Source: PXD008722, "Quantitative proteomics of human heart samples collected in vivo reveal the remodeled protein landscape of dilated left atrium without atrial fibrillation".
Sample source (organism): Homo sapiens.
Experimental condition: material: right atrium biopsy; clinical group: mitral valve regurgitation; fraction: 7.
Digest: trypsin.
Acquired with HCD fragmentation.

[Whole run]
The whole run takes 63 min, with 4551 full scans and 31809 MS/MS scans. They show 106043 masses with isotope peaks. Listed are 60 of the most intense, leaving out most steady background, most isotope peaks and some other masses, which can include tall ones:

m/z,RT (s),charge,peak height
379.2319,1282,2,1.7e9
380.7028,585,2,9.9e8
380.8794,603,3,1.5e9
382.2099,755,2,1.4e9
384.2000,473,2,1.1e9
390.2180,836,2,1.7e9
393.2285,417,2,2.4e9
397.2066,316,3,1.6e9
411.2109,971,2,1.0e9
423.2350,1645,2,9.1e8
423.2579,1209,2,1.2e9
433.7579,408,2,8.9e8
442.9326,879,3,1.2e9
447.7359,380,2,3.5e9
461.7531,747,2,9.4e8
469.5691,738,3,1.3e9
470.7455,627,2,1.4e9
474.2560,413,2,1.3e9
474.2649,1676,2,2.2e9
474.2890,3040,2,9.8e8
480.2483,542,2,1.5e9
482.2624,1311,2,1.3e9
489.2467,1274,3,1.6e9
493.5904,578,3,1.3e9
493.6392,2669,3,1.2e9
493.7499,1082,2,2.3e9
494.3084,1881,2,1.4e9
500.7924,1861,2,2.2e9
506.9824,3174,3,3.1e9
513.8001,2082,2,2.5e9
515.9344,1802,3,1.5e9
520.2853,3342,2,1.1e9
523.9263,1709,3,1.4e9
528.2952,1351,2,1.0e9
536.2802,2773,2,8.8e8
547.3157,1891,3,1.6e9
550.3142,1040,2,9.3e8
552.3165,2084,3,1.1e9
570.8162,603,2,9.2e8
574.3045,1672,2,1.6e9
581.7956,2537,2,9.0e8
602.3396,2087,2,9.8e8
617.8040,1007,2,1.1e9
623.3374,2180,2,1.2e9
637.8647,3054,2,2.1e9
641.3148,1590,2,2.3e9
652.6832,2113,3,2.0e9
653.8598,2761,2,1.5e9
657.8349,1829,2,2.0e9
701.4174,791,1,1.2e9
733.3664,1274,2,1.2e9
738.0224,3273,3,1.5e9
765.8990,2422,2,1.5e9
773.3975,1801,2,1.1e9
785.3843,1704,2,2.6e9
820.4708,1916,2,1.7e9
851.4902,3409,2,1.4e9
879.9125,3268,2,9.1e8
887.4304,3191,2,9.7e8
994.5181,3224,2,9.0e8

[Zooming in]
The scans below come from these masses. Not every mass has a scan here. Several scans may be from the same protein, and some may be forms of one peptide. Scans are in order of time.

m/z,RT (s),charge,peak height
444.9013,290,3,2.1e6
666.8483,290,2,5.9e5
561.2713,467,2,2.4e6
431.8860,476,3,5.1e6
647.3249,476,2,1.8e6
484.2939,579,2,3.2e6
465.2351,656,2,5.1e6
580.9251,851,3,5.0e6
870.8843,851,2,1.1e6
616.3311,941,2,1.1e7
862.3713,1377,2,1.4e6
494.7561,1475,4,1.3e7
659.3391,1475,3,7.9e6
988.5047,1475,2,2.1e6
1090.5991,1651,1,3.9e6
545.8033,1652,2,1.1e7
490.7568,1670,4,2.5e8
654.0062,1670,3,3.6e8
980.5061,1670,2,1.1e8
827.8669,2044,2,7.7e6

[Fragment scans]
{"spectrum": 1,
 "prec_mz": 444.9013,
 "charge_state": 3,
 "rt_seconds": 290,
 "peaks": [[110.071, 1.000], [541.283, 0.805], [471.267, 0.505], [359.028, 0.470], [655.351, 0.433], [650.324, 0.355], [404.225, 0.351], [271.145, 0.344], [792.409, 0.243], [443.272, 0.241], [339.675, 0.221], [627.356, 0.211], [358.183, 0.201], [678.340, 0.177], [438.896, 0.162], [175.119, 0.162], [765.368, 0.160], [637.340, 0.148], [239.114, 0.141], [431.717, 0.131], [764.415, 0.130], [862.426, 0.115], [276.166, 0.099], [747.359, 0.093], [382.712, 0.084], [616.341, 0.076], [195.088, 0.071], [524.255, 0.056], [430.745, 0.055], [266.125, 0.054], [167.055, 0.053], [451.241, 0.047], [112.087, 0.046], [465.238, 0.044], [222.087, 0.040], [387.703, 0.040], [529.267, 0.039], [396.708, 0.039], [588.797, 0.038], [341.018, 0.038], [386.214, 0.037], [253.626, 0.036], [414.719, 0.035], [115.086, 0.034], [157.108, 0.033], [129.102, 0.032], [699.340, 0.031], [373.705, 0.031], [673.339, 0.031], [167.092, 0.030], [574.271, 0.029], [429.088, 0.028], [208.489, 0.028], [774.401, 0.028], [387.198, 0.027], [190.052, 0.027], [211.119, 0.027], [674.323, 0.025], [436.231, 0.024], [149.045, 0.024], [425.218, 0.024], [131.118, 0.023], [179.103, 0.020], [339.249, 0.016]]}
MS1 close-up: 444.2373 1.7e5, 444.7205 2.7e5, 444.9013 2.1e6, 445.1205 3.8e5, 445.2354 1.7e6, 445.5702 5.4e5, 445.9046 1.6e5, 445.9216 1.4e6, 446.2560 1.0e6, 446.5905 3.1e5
Fragment matches: 110.071 Imm-H, 541.283 y4, 471.267 b5, 655.351 b7, 404.225 y3, 271.145 y4^2+, 792.409 b8, 443.272 a5, 339.675 y5^2+, 627.356 a7, 358.183 b4, 678.340 y5, 438.896 p-H2O^3+, 175.119 y1, 765.368 y6, 637.340 b7-H2O, 431.717 y7^2+, 764.415 a8, 862.426 y7, 276.166 y2, 747.359 y6-H2O, 524.255 y4-NH3, 266.125 internal HQ, 112.087 Imm-R-NH3, 465.238 b9^2+, 387.703 b8-H2O^2+, 529.267 b10^2+, 396.708 b8^2+, 588.797 y11^2+, 386.214 y3-H2O, 157.108 y1-H2O, 774.401 b8-H2O, 387.198 y3-NH3
Top hit: RGGSLPSHHQTR (99%)

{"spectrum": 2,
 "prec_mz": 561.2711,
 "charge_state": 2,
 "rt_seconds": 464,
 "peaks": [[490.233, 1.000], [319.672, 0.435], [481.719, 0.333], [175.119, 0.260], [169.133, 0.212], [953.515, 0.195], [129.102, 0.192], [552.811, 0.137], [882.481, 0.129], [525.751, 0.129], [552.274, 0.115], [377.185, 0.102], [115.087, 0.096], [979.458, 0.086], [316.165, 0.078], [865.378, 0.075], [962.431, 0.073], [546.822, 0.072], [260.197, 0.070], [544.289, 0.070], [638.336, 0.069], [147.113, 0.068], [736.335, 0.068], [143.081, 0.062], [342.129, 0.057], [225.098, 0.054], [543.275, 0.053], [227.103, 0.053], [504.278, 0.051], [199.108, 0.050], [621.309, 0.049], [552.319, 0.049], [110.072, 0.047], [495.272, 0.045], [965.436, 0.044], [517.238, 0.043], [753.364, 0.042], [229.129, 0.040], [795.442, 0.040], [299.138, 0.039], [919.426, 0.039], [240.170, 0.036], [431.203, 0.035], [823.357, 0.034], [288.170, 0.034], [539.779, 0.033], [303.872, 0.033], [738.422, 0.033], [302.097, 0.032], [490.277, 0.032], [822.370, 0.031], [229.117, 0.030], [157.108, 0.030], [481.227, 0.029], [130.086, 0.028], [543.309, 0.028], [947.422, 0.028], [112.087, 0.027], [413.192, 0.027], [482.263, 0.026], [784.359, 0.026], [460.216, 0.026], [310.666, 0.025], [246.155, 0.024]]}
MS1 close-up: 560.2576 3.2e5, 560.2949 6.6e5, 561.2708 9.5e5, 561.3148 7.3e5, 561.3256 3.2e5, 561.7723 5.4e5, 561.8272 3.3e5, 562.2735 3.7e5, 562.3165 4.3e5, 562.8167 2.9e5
Fragment matches: 490.233 y8^2+, 319.672 y5^2+, 481.719 y8-NH3^2+, 175.119 y1, 525.751 y9^2+, 377.185 y6^2+, 115.087 a2, 979.458 y8, 865.378 y7-NH3, 962.431 y8-NH3, 638.336 y5, 736.335 y6-NH3, 143.081 b2, 342.129 internal PED, 227.103 internal PE, 199.108 internal PE-CO, 621.309 y5-NH3, 517.238 y9-NH3^2+, 753.364 y6, 919.426 a9, 157.108 y1-H2O, 481.227 y8-H2O^2+, 947.422 b9, 112.087 Imm-R-NH3, 784.359 b8, 310.666 y5-H2O^2+
Top hit: AAPEDSGRYR (99%)

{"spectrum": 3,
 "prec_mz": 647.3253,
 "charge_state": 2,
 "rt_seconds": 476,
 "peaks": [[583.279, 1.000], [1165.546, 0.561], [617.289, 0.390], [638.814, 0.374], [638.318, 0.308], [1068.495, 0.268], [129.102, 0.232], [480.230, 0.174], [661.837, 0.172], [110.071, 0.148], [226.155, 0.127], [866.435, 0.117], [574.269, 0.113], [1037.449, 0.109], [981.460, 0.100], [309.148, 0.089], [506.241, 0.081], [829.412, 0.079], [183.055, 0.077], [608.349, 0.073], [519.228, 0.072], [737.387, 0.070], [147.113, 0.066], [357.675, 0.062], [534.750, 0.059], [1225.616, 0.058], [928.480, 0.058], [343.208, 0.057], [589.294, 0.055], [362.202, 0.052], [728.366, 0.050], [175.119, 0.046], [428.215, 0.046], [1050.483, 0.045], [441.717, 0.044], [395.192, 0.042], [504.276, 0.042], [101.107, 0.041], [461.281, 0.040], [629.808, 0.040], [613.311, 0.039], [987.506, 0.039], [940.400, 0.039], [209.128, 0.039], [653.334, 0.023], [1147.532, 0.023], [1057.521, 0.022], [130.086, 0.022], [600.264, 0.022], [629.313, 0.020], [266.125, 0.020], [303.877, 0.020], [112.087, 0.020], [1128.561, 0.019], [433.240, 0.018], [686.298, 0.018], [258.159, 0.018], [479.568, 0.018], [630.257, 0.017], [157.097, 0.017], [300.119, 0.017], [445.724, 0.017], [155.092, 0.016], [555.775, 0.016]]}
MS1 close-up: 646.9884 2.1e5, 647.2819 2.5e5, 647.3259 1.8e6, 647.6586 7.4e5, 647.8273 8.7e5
Fragment matches: 583.279 y10^2+, 1165.546 y10, 638.814 p-NH3^2+, 638.318 p-H2O^2+, 1068.495 y9, 129.102 y1-H2O, 226.155 b2, 866.435 y7, 574.269 b10^2+, 981.460 y8, 608.349 y5, 737.387 y6, 147.113 y1, 534.750 y9^2+, 428.215 b4, 1050.483 y9-H2O, 101.107 a1, 461.281 y4, 209.128 b2-NH3, 1147.532 b10, 130.086 y1-NH3, 112.087 Imm-R-NH3, 686.298 b6, 300.119 internal PSD
Top hit: KPSDEEFASRK (99%)
Apparently also in the isolation window: HRADHPPAEVTSHAASGAK, charge 3, m/z 646.99; its peaks: 362.202 y4, 433.240 y5, 480.230 b4, 504.276 y6, 617.289 b5, 728.366 y8, 829.412 y9, 928.480 y10, 1057.521 y11, 1128.561 y12, 1225.616 y13

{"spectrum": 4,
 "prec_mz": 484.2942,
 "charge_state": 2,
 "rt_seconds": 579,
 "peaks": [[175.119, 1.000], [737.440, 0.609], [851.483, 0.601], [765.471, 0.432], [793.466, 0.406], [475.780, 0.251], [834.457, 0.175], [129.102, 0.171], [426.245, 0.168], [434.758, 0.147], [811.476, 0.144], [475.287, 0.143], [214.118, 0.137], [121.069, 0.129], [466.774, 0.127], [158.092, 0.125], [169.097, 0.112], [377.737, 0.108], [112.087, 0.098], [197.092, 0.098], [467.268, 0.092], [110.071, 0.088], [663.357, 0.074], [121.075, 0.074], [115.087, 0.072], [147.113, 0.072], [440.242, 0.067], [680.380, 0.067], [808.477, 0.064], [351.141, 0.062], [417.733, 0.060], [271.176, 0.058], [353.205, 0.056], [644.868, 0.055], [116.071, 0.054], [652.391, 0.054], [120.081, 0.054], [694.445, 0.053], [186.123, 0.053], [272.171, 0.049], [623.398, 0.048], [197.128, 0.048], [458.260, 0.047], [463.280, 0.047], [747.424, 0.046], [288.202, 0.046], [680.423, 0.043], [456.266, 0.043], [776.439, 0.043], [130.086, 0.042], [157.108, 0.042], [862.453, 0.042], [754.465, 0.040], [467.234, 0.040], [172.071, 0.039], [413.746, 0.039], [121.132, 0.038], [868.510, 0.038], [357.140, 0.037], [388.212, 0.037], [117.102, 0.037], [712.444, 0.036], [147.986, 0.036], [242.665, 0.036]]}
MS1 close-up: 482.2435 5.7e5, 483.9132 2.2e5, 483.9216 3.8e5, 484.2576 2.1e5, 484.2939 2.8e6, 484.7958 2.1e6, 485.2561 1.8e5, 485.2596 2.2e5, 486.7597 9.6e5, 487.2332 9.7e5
Fragment matches: 175.119 y1, 737.440 y7-NH3, 851.483 y8-NH3, 765.471 a8, 793.466 b8, 475.780 p-NH3^2+, 426.245 y8-NH3^2+, 434.758 y8^2+, 475.287 p-H2O^2+, 214.118 b2, 158.092 y1-NH3, 377.737 y7^2+, 112.087 Imm-R-NH3, 197.092 b2-NH3, 663.357 b7-NH3, 680.380 b7, 271.176 y2-NH3, 652.391 a7, 186.123 a2, 623.398 y5-NH3, 197.128 internal PV, 288.202 y2, 680.423 y6-NH3, 776.439 b8-NH3, 157.108 y1-H2O, 754.465 y7, 467.234 b5-NH3, 172.071 internal NG, 868.510 y8, 242.665 y4^2+
Top hit: VNGGRPVLR (98%)

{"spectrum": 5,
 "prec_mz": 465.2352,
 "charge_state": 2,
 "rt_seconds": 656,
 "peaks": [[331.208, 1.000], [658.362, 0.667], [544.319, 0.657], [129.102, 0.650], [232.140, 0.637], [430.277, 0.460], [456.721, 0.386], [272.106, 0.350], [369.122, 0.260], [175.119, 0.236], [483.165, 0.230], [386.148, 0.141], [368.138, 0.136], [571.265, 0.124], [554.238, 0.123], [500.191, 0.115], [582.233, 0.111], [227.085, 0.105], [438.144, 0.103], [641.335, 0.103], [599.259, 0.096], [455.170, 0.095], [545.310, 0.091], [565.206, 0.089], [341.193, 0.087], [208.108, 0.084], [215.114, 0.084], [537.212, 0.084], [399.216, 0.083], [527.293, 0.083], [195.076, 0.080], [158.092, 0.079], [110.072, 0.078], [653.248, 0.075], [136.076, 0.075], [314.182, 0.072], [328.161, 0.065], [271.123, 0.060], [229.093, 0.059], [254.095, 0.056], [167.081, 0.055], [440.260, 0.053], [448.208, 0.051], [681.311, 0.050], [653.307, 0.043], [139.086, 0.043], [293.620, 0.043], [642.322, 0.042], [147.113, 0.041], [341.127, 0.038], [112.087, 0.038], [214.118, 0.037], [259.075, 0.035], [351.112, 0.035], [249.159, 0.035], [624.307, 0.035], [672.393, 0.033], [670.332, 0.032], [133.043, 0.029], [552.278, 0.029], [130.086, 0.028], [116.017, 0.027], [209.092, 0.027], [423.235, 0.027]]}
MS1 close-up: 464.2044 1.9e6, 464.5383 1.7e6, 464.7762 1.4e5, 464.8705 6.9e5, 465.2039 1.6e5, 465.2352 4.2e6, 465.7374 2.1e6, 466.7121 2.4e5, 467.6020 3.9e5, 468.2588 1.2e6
Fragment matches: 331.208 y3, 658.362 y6, 544.319 y5, 232.140 y2, 430.277 y4, 456.721 p-NH3^2+, 272.106 b2, 369.122 b3-NH3, 175.119 y1, 483.165 b4-NH3, 386.148 b3, 368.138 b3-H2O, 571.265 a5, 500.191 b4, 582.233 b5-NH3, 641.335 y6-NH3, 599.259 b5, 215.114 y2-NH3, 527.293 y5-NH3, 158.092 y1-NH3, 314.182 y3-NH3, 328.161 internal NNV, 229.093 internal NN, 254.095 b2-H2O, 112.087 Imm-R-NH3, 214.118 internal NV, 116.017 a1
Top hit: C[Pyro-carbamidomethyl]KNNVVGR (75%); else other (25%)

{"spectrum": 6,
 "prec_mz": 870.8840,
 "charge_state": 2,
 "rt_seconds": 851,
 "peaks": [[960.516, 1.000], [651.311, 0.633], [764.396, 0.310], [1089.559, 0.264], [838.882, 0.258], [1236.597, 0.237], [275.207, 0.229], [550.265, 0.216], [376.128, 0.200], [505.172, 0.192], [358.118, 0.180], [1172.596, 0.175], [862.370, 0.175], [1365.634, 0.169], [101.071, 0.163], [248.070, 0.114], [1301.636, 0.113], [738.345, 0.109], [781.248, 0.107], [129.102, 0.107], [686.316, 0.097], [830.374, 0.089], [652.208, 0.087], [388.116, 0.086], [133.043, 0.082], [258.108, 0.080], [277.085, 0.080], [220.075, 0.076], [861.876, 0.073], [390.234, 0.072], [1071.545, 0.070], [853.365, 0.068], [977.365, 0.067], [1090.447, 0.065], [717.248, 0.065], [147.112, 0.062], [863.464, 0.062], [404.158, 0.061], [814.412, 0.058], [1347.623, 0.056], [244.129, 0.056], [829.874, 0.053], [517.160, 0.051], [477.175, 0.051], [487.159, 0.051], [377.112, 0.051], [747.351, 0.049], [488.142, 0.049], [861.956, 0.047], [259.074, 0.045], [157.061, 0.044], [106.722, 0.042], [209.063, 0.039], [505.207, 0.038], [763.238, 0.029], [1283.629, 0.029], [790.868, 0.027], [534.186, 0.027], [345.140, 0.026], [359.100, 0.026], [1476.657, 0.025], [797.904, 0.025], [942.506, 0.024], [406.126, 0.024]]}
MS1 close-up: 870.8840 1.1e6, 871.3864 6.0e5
Fragment matches: 960.516 y8, 651.311 y5, 764.396 y6, 1089.559 y9, 838.882 p-CH4SO^2+, 1236.597 y10, 275.207 y2, 550.265 y4, 376.128 b3, 505.172 b4, 358.118 b3-H2O, 1172.596 y10-CH4SO, 862.370 p-NH3^2+, 1365.634 y11, 101.071 Imm-Q, 248.070 b2, 1301.636 y11-CH4SO, 738.345 y12-H2O^2+, 781.248 b6, 129.102 y1-H2O, 686.316 internal PVITC[Carbamidomethyl]D, 652.208 b5, 388.116 internal EM[Oxidation]E-H2O, 133.043 a1, 258.108 internal QE, 277.085 internal EM[Oxidation], 220.075 a2, 861.876 p-H2O^2+, 390.234 y3, 1071.545 y9-H2O, 977.365 b8, 1090.447 b9, 717.248 b6-CH4SO, 147.112 y1, 863.464 y7, 404.158 internal C[Carbamidomethyl]DK, 1347.623 y11-H2O, 244.129 internal DK, 477.175 a4, 487.159 b4-H2O, 377.112 internal TC[Carbamidomethyl]D, 747.351 y12^2+, 488.142 b4-NH3, 259.074 internal EM[Oxidation]-H2O, 505.207 internal TC[Carbamidomethyl]DK, 763.238 b6-H2O, 790.868 y13^2+, 534.186 internal QEM[Oxidation]E, 345.140 internal SQE, 359.100 b3-NH3, 1476.657 y12-NH3, 942.506 y8-H2O, 406.126 internal EM[Oxidation]E
Top hit: C[Carbamidomethyl]SQEM[Oxidation]EPVITC[Carbamidomethyl]DKK (99%)

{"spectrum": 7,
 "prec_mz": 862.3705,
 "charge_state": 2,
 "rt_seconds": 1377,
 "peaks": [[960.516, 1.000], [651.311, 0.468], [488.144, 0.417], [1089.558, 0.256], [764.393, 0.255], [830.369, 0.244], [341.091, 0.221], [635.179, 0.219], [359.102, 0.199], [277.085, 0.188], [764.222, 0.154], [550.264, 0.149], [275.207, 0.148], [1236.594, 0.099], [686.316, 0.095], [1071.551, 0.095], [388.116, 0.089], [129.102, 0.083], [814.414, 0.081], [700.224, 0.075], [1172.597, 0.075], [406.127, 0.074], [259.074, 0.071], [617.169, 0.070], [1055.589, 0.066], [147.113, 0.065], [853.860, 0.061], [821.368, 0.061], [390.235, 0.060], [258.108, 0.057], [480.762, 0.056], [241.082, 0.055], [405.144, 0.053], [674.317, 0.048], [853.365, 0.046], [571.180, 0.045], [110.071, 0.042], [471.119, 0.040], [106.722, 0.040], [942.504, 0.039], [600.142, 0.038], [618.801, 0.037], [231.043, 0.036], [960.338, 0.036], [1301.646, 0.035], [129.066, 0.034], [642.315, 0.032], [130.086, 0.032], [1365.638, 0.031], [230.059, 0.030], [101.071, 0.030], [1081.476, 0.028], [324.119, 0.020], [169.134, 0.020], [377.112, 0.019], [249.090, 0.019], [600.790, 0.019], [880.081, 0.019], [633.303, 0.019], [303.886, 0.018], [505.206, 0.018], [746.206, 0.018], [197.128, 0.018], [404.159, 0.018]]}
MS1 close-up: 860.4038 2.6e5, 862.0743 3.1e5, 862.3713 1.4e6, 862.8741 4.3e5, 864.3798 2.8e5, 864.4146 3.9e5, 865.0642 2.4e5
Compared with scan 6, the neutral mass is about 17.03 Da lighter. The peaks in common include scan 6's y3, y4, y5, y6, y8, y9, y10 and y11. Moved by the same mass: that scan's b2 to 231.043, b3 to 359.102, b4 to 488.144, b5 to 635.179, b6 to 764.222.
Fragment matches: 960.516 y8, 651.311 y5, 488.144 b4, 1089.558 y9, 764.393 y6, 830.369 p-CH4SO^2+, 341.091 b3-H2O, 635.179 b5, 359.102 b3, 277.085 internal EM[Oxidation], 764.222 b6, 550.264 y4, 275.207 y2, 1236.594 y10, 686.316 internal PVITC[Carbamidomethyl]D, 1071.551 y9-H2O, 388.116 internal EM[Oxidation]E-H2O, 129.102 y1-H2O, 700.224 b6-CH4SO, 1172.597 y10-CH4SO, 406.127 internal EM[Oxidation]E, 259.074 internal EM[Oxidation]-H2O, 617.169 b5-H2O, 147.113 y1, 853.860 p-NH3^2+, 390.235 y3, 258.108 internal QE, 480.762 y8^2+, 405.144 internal QEM[Oxidation], 674.317 y11-H2O^2+, 853.365 p-H2O^2+, 571.180 b5-CH4SO, 471.119 b4-NH3, 942.504 y8-H2O, 618.801 y10^2+, 231.043 b2, 960.338 b8, 1301.646 y11-CH4SO, 130.086 y1-NH3, 1365.638 y11, 101.071 Imm-Q, 169.134 internal PV-CO, 377.112 internal TC[Carbamidomethyl]D, 249.090 internal EM[Oxidation]-CO, 633.303 y5-H2O, 505.206 internal TC[Carbamidomethyl]DK, 746.206 b6-H2O, 197.128 internal PV, 404.159 internal C[Carbamidomethyl]DK
Top hit: C[Pyro-carbamidomethyl]SQEM[Oxidation]EPVITC[Carbamidomethyl]DKK (75%); else other (25%)

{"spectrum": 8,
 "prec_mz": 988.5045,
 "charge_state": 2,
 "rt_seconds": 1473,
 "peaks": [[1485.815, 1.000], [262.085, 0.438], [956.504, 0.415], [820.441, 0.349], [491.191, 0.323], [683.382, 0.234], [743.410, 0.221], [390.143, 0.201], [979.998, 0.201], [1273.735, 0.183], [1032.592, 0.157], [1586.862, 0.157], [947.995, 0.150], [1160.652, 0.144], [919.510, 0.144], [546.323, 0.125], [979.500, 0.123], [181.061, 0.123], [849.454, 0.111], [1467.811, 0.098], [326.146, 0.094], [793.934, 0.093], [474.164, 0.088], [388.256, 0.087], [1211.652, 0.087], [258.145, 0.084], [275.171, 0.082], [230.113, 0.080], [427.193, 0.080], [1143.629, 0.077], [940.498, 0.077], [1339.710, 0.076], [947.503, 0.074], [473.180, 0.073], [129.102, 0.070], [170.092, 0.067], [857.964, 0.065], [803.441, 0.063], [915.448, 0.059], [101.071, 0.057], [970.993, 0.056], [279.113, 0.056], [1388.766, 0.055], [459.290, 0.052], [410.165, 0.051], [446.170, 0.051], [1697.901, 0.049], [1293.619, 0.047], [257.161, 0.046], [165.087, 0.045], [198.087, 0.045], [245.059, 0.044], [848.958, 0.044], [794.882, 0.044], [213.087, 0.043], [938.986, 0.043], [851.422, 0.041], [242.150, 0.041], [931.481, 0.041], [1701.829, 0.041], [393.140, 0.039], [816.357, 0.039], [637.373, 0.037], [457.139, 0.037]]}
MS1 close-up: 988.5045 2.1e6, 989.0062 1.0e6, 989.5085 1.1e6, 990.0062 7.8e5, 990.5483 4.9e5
Fragment matches: 1485.815 y13, 262.085 b2, 956.504 p-CH4SO^2+, 820.441 y7, 491.191 b4, 683.382 y6, 743.410 y13^2+, 390.143 b3, 979.998 p-NH3^2+, 1273.735 y11, 1032.592 y9, 1586.862 y14, 1160.652 y10, 919.510 y8, 546.323 y5, 979.500 p-H2O^2+, 849.454 y15-NH3^2+, 1467.811 y13-H2O, 326.146 b3-CH4SO, 793.934 y14^2+, 474.164 b4-NH3, 388.256 y3, 258.145 y2-NH3, 275.171 y2, 230.113 internal QT, 427.193 b4-CH4SO, 1143.629 y10-NH3, 473.180 b4-H2O, 129.102 y1-H2O, 857.964 y15^2+, 915.448 b16^2+, 101.071 Imm-Q, 1388.766 y12, 459.290 y4, 1697.901 y15-NH3, 1293.619 b11, 257.161 y2-H2O, 198.087 b2-CH4SO, 245.059 b2-NH3, 848.958 y15-H2O^2+, 794.882 b14^2+, 213.087 internal PD, 851.422 b15^2+, 242.150 internal IQ, 931.481 y16^2+, 1701.829 b15, 816.357 b7, 637.373 y11^2+
Top hit: NM[Oxidation]QTPDIQLVHHSAIQK (99%)

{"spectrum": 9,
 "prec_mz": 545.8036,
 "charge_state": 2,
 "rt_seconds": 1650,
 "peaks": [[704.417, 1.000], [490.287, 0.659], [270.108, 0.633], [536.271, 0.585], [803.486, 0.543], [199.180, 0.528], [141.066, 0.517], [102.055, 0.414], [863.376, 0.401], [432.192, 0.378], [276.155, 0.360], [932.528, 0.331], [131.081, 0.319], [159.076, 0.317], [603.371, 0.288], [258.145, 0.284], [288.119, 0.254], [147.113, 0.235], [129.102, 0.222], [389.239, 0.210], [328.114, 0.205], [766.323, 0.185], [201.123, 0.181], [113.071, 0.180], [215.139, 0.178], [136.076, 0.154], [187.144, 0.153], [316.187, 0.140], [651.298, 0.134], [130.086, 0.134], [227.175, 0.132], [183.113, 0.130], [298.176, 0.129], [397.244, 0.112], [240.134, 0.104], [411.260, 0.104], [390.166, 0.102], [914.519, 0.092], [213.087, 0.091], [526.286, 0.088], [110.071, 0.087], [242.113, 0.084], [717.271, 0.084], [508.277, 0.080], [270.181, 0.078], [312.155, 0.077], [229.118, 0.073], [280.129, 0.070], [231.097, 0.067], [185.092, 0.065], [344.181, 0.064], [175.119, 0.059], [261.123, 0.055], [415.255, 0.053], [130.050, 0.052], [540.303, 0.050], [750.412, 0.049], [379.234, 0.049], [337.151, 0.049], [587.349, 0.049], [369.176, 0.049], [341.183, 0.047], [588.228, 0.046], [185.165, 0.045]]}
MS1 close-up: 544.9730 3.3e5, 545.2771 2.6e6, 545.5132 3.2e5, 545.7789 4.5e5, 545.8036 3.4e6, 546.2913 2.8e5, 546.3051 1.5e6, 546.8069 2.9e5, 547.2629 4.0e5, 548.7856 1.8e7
Fragment matches: 704.417 y6, 490.287 y4, 270.108 b3-H2O, 803.486 y7, 141.066 b2-H2O, 102.055 Imm-E, 276.155 y2, 932.528 y8, 131.081 a2, 159.076 b2, 603.371 y5, 258.145 y2-H2O, 288.119 b3, 147.113 y1, 129.102 y1-H2O, 389.239 y3, 201.123 internal VT, 215.139 internal TI, 187.144 internal TI-CO, 316.187 internal TIT, 130.086 y1-NH3, 183.113 internal VT-H2O, 298.176 internal TIT-H2O, 914.519 y8-H2O, 213.087 internal TE-H2O, 229.118 internal EV, 231.097 internal TE, 344.181 internal TIE, 415.255 internal VTIT, 369.176 b4-H2O
Top hit: GTEVTITIEK (99%)

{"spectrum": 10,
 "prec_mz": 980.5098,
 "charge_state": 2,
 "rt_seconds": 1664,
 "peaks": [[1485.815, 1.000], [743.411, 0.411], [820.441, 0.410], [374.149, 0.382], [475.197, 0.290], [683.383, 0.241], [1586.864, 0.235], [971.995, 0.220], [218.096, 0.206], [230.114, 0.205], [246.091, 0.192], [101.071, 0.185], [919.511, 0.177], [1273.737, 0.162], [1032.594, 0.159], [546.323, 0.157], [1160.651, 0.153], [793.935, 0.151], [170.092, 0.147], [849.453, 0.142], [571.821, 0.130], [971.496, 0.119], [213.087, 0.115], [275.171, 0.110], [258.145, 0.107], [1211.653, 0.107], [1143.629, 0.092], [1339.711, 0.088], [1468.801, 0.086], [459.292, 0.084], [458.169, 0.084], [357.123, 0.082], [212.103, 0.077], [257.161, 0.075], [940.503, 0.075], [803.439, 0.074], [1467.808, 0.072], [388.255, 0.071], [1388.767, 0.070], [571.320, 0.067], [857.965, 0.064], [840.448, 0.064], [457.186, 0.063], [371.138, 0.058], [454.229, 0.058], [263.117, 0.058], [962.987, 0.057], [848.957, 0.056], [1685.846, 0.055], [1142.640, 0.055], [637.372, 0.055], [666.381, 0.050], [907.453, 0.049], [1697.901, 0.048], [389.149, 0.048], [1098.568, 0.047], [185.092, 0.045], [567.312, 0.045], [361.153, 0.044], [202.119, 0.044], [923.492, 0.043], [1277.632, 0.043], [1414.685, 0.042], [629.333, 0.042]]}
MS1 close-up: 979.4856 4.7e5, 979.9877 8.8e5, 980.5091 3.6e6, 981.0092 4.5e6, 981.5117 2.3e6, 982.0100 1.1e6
Against scan 8, the neutral mass is about 15.99 Da lighter. Recurring here: scan 8's y11, y11^2+, y12, y13, y13^2+, y14, y14^2+ and y15^2+. Shifted by that mass: scan 8's b2 to 246.091, b3 to 374.149, b4 to 475.197, b11 to 1277.632, b15 to 1685.846.
Fragment matches: 1485.815 y13, 743.411 y13^2+, 820.441 y7, 374.149 b3, 475.197 b4, 683.383 y6, 1586.864 y14, 971.995 p-NH3^2+, 218.096 a2, 230.114 internal QT, 246.091 b2, 101.071 Imm-Q, 919.511 y8, 1273.737 y11, 1032.594 y9, 546.323 y5, 1160.651 y10, 793.935 y14^2+, 849.453 y15-NH3^2+, 571.821 y10-H2O^2+, 971.496 p-H2O^2+, 213.087 internal PD, 275.171 y2, 258.145 y2-NH3, 1143.629 y10-NH3, 1468.801 y13-NH3, 459.292 y4, 458.169 b4-NH3, 357.123 b3-NH3, 212.103 internal QT-H2O, 257.161 y2-H2O, 1467.808 y13-H2O, 388.255 y3, 1388.767 y12, 857.965 y15^2+, 457.186 b4-H2O, 454.229 internal PDIQ, 848.957 y15-H2O^2+, 1685.846 b15, 1142.640 y10-H2O, 637.372 y11^2+, 666.381 internal PDIQLV, 907.453 b16^2+, 1697.901 y15-NH3, 185.092 internal PD-CO, 567.312 internal PDIQL, 361.153 internal MQT, 202.119 internal QT-CO, 923.492 y16^2+, 1277.632 b11, 1414.685 b12
Top hit: NMQTPDIQLVHHSAIQK (99%)

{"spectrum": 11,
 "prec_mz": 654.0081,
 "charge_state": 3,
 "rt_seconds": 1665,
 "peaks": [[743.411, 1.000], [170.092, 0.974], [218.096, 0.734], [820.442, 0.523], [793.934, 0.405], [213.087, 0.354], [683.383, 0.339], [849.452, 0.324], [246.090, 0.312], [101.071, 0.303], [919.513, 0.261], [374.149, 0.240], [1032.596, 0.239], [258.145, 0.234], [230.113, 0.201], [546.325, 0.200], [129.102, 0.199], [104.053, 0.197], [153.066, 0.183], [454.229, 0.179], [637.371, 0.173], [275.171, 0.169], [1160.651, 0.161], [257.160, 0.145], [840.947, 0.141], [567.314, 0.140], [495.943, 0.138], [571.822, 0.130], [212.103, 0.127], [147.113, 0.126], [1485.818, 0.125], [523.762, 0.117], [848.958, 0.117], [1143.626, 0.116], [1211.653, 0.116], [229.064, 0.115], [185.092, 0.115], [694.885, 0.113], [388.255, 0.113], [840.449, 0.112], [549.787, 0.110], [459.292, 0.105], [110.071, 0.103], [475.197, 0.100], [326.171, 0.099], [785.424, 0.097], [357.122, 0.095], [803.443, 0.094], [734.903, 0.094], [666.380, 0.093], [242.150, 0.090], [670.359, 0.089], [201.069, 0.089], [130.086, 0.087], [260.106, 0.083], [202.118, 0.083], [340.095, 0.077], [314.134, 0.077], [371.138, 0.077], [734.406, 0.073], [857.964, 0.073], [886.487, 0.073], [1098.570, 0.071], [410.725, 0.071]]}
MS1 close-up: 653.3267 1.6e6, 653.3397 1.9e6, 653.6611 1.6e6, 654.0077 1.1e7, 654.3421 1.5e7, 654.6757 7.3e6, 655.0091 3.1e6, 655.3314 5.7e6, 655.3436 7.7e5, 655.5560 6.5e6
Same neutral mass as scan 10, at another charge and at about the same time. The peaks in common include that scan's y8, y9, y10, y11^2+, y13, y13^2+, y14^2+ and y15^2+.
Fragment matches: 743.411 y13^2+, 218.096 a2, 820.442 y7, 793.934 y14^2+, 213.087 internal PD, 683.383 y6, 849.452 y15-NH3^2+, 246.090 b2, 101.071 Imm-Q, 919.513 y8, 374.149 b3, 1032.596 y9, 258.145 y2-NH3, 230.113 internal QT, 546.325 y5, 129.102 y1-H2O, 104.053 Imm-M, 454.229 internal PDIQ, 637.371 y11^2+, 275.171 y2, 1160.651 y10, 257.160 y2-H2O, 567.314 internal PDIQL, 571.822 y10-H2O^2+, 212.103 internal QT-H2O, 147.113 y1, 1485.818 y13, 848.958 y15-H2O^2+, 1143.626 y10-NH3, 229.064 b2-NH3, 185.092 internal PD-CO, 694.885 y12^2+, 388.255 y3, 459.292 y4, 110.071 Imm-H, 475.197 b4, 326.171 internal PDI, 785.424 y14-NH3^2+, 357.122 b3-NH3, 734.903 y13-NH3^2+, 666.380 internal PDIQLV, 242.150 internal IQ, 130.086 y1-NH3, 260.106 internal MQ, 202.118 internal QT-CO, 314.134 internal TPD, 734.406 y13-H2O^2+, 857.964 y15^2+, 410.725 y7^2+
Top hit: NMQTPDIQLVHHSAIQK (99%)

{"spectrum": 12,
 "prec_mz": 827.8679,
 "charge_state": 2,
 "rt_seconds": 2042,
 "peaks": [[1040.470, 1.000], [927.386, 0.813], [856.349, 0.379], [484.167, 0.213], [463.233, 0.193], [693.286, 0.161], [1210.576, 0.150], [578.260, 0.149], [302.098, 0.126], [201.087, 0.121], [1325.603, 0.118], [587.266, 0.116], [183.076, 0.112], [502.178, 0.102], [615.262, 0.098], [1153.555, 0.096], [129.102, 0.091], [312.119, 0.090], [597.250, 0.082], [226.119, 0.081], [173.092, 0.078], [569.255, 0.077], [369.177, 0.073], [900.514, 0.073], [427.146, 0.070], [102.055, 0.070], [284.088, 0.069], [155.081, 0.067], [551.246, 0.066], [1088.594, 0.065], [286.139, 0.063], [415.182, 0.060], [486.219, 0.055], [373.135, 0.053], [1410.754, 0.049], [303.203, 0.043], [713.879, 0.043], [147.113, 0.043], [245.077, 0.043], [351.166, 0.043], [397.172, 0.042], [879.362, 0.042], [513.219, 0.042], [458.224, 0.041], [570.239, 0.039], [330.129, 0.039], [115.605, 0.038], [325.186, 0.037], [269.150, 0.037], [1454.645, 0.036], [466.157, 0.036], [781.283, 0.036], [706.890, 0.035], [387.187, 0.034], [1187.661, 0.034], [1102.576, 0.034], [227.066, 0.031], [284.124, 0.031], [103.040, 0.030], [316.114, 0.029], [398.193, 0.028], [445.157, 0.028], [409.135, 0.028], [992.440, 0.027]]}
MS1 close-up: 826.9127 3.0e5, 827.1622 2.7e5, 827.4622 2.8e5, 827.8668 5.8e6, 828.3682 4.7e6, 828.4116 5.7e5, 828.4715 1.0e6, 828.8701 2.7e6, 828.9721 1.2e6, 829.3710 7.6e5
Fragment matches: 1040.470 y9, 927.386 y8, 856.349 y7, 484.167 b5-H2O, 463.233 y4, 693.286 y6, 1210.576 y11, 578.260 y5, 302.098 internal EDG, 201.087 b2, 1325.603 y12, 587.266 a6, 183.076 b2-H2O, 502.178 b5, 615.262 b6, 1153.555 y10, 129.102 y1-H2O, 312.119 b3-H2O, 597.250 b6-H2O, 173.092 a2, 427.146 b4-H2O, 102.055 a1, 284.088 internal EDG-H2O, 286.139 internal DGI, 415.182 internal EDGI, 373.135 internal AEDG, 303.203 y3, 147.113 y1, 245.077 internal ED, 330.129 b3, 1454.645 y13, 227.066 internal ED-H2O, 316.114 internal AED, 445.157 b4
Top hit: EAEDGIIAYDDC[Carbamidomethyl]GVK (99%)

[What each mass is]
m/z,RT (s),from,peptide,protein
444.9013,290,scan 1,RGGSLPSHHQTR,HSPG2
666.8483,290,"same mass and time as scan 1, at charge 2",RGGSLPSHHQTR,HSPG2
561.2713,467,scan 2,AAPEDSGRYR,HSPG2
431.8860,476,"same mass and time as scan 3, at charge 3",KPSDEEFASRK,ARHGEF7
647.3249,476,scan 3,KPSDEEFASRK,ARHGEF7
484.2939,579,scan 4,VNGGRPVLR,HSPG2
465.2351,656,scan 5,C[Pyro-carbamidomethyl]KNNVVGR (uncertain),"HSPG2, if the peptide is right"
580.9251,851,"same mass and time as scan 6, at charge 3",C[Carbamidomethyl]SQEM[Oxidation]EPVITC[Carbamidomethyl]DKK,SGCE
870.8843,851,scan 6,C[Carbamidomethyl]SQEM[Oxidation]EPVITC[Carbamidomethyl]DKK,SGCE
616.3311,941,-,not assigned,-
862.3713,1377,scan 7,C[Pyro-carbamidomethyl]SQEM[Oxidation]EPVITC[Carbamidomethyl]DKK (uncertain),"SGCE, if the peptide is right"
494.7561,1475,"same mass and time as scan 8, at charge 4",NM[Oxidation]QTPDIQLVHHSAIQK,SGCE
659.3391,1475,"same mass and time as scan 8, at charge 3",NM[Oxidation]QTPDIQLVHHSAIQK,SGCE
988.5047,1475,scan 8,NM[Oxidation]QTPDIQLVHHSAIQK,SGCE
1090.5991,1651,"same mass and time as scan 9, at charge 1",GTEVTITIEK,MYOM3
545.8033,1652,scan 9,GTEVTITIEK,MYOM3
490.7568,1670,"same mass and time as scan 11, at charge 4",NMQTPDIQLVHHSAIQK,SGCE
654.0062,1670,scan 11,NMQTPDIQLVHHSAIQK,SGCE
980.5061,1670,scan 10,NMQTPDIQLVHHSAIQK,SGCE
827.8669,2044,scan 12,EAEDGIIAYDDC[Carbamidomethyl]GVK,CSDE1

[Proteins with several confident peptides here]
- Scans 1, 2 and 4: 3 peptides of Basement membrane-specific heparan sulfate proteoglycan core protein (HSPG2, P98160). These scans cover residues 2763-2774, 3355-3364 and 4029-4037 of its 4391 residues. Scan 5 may belong here too.
- Scans 6, 8, 10 and 11: 2 peptides of Epsilon-sarcoglycan (SGCE, O43556). These scans cover residues 248-261 and 350-366 of its 437 residues. Scan 7 may belong here too.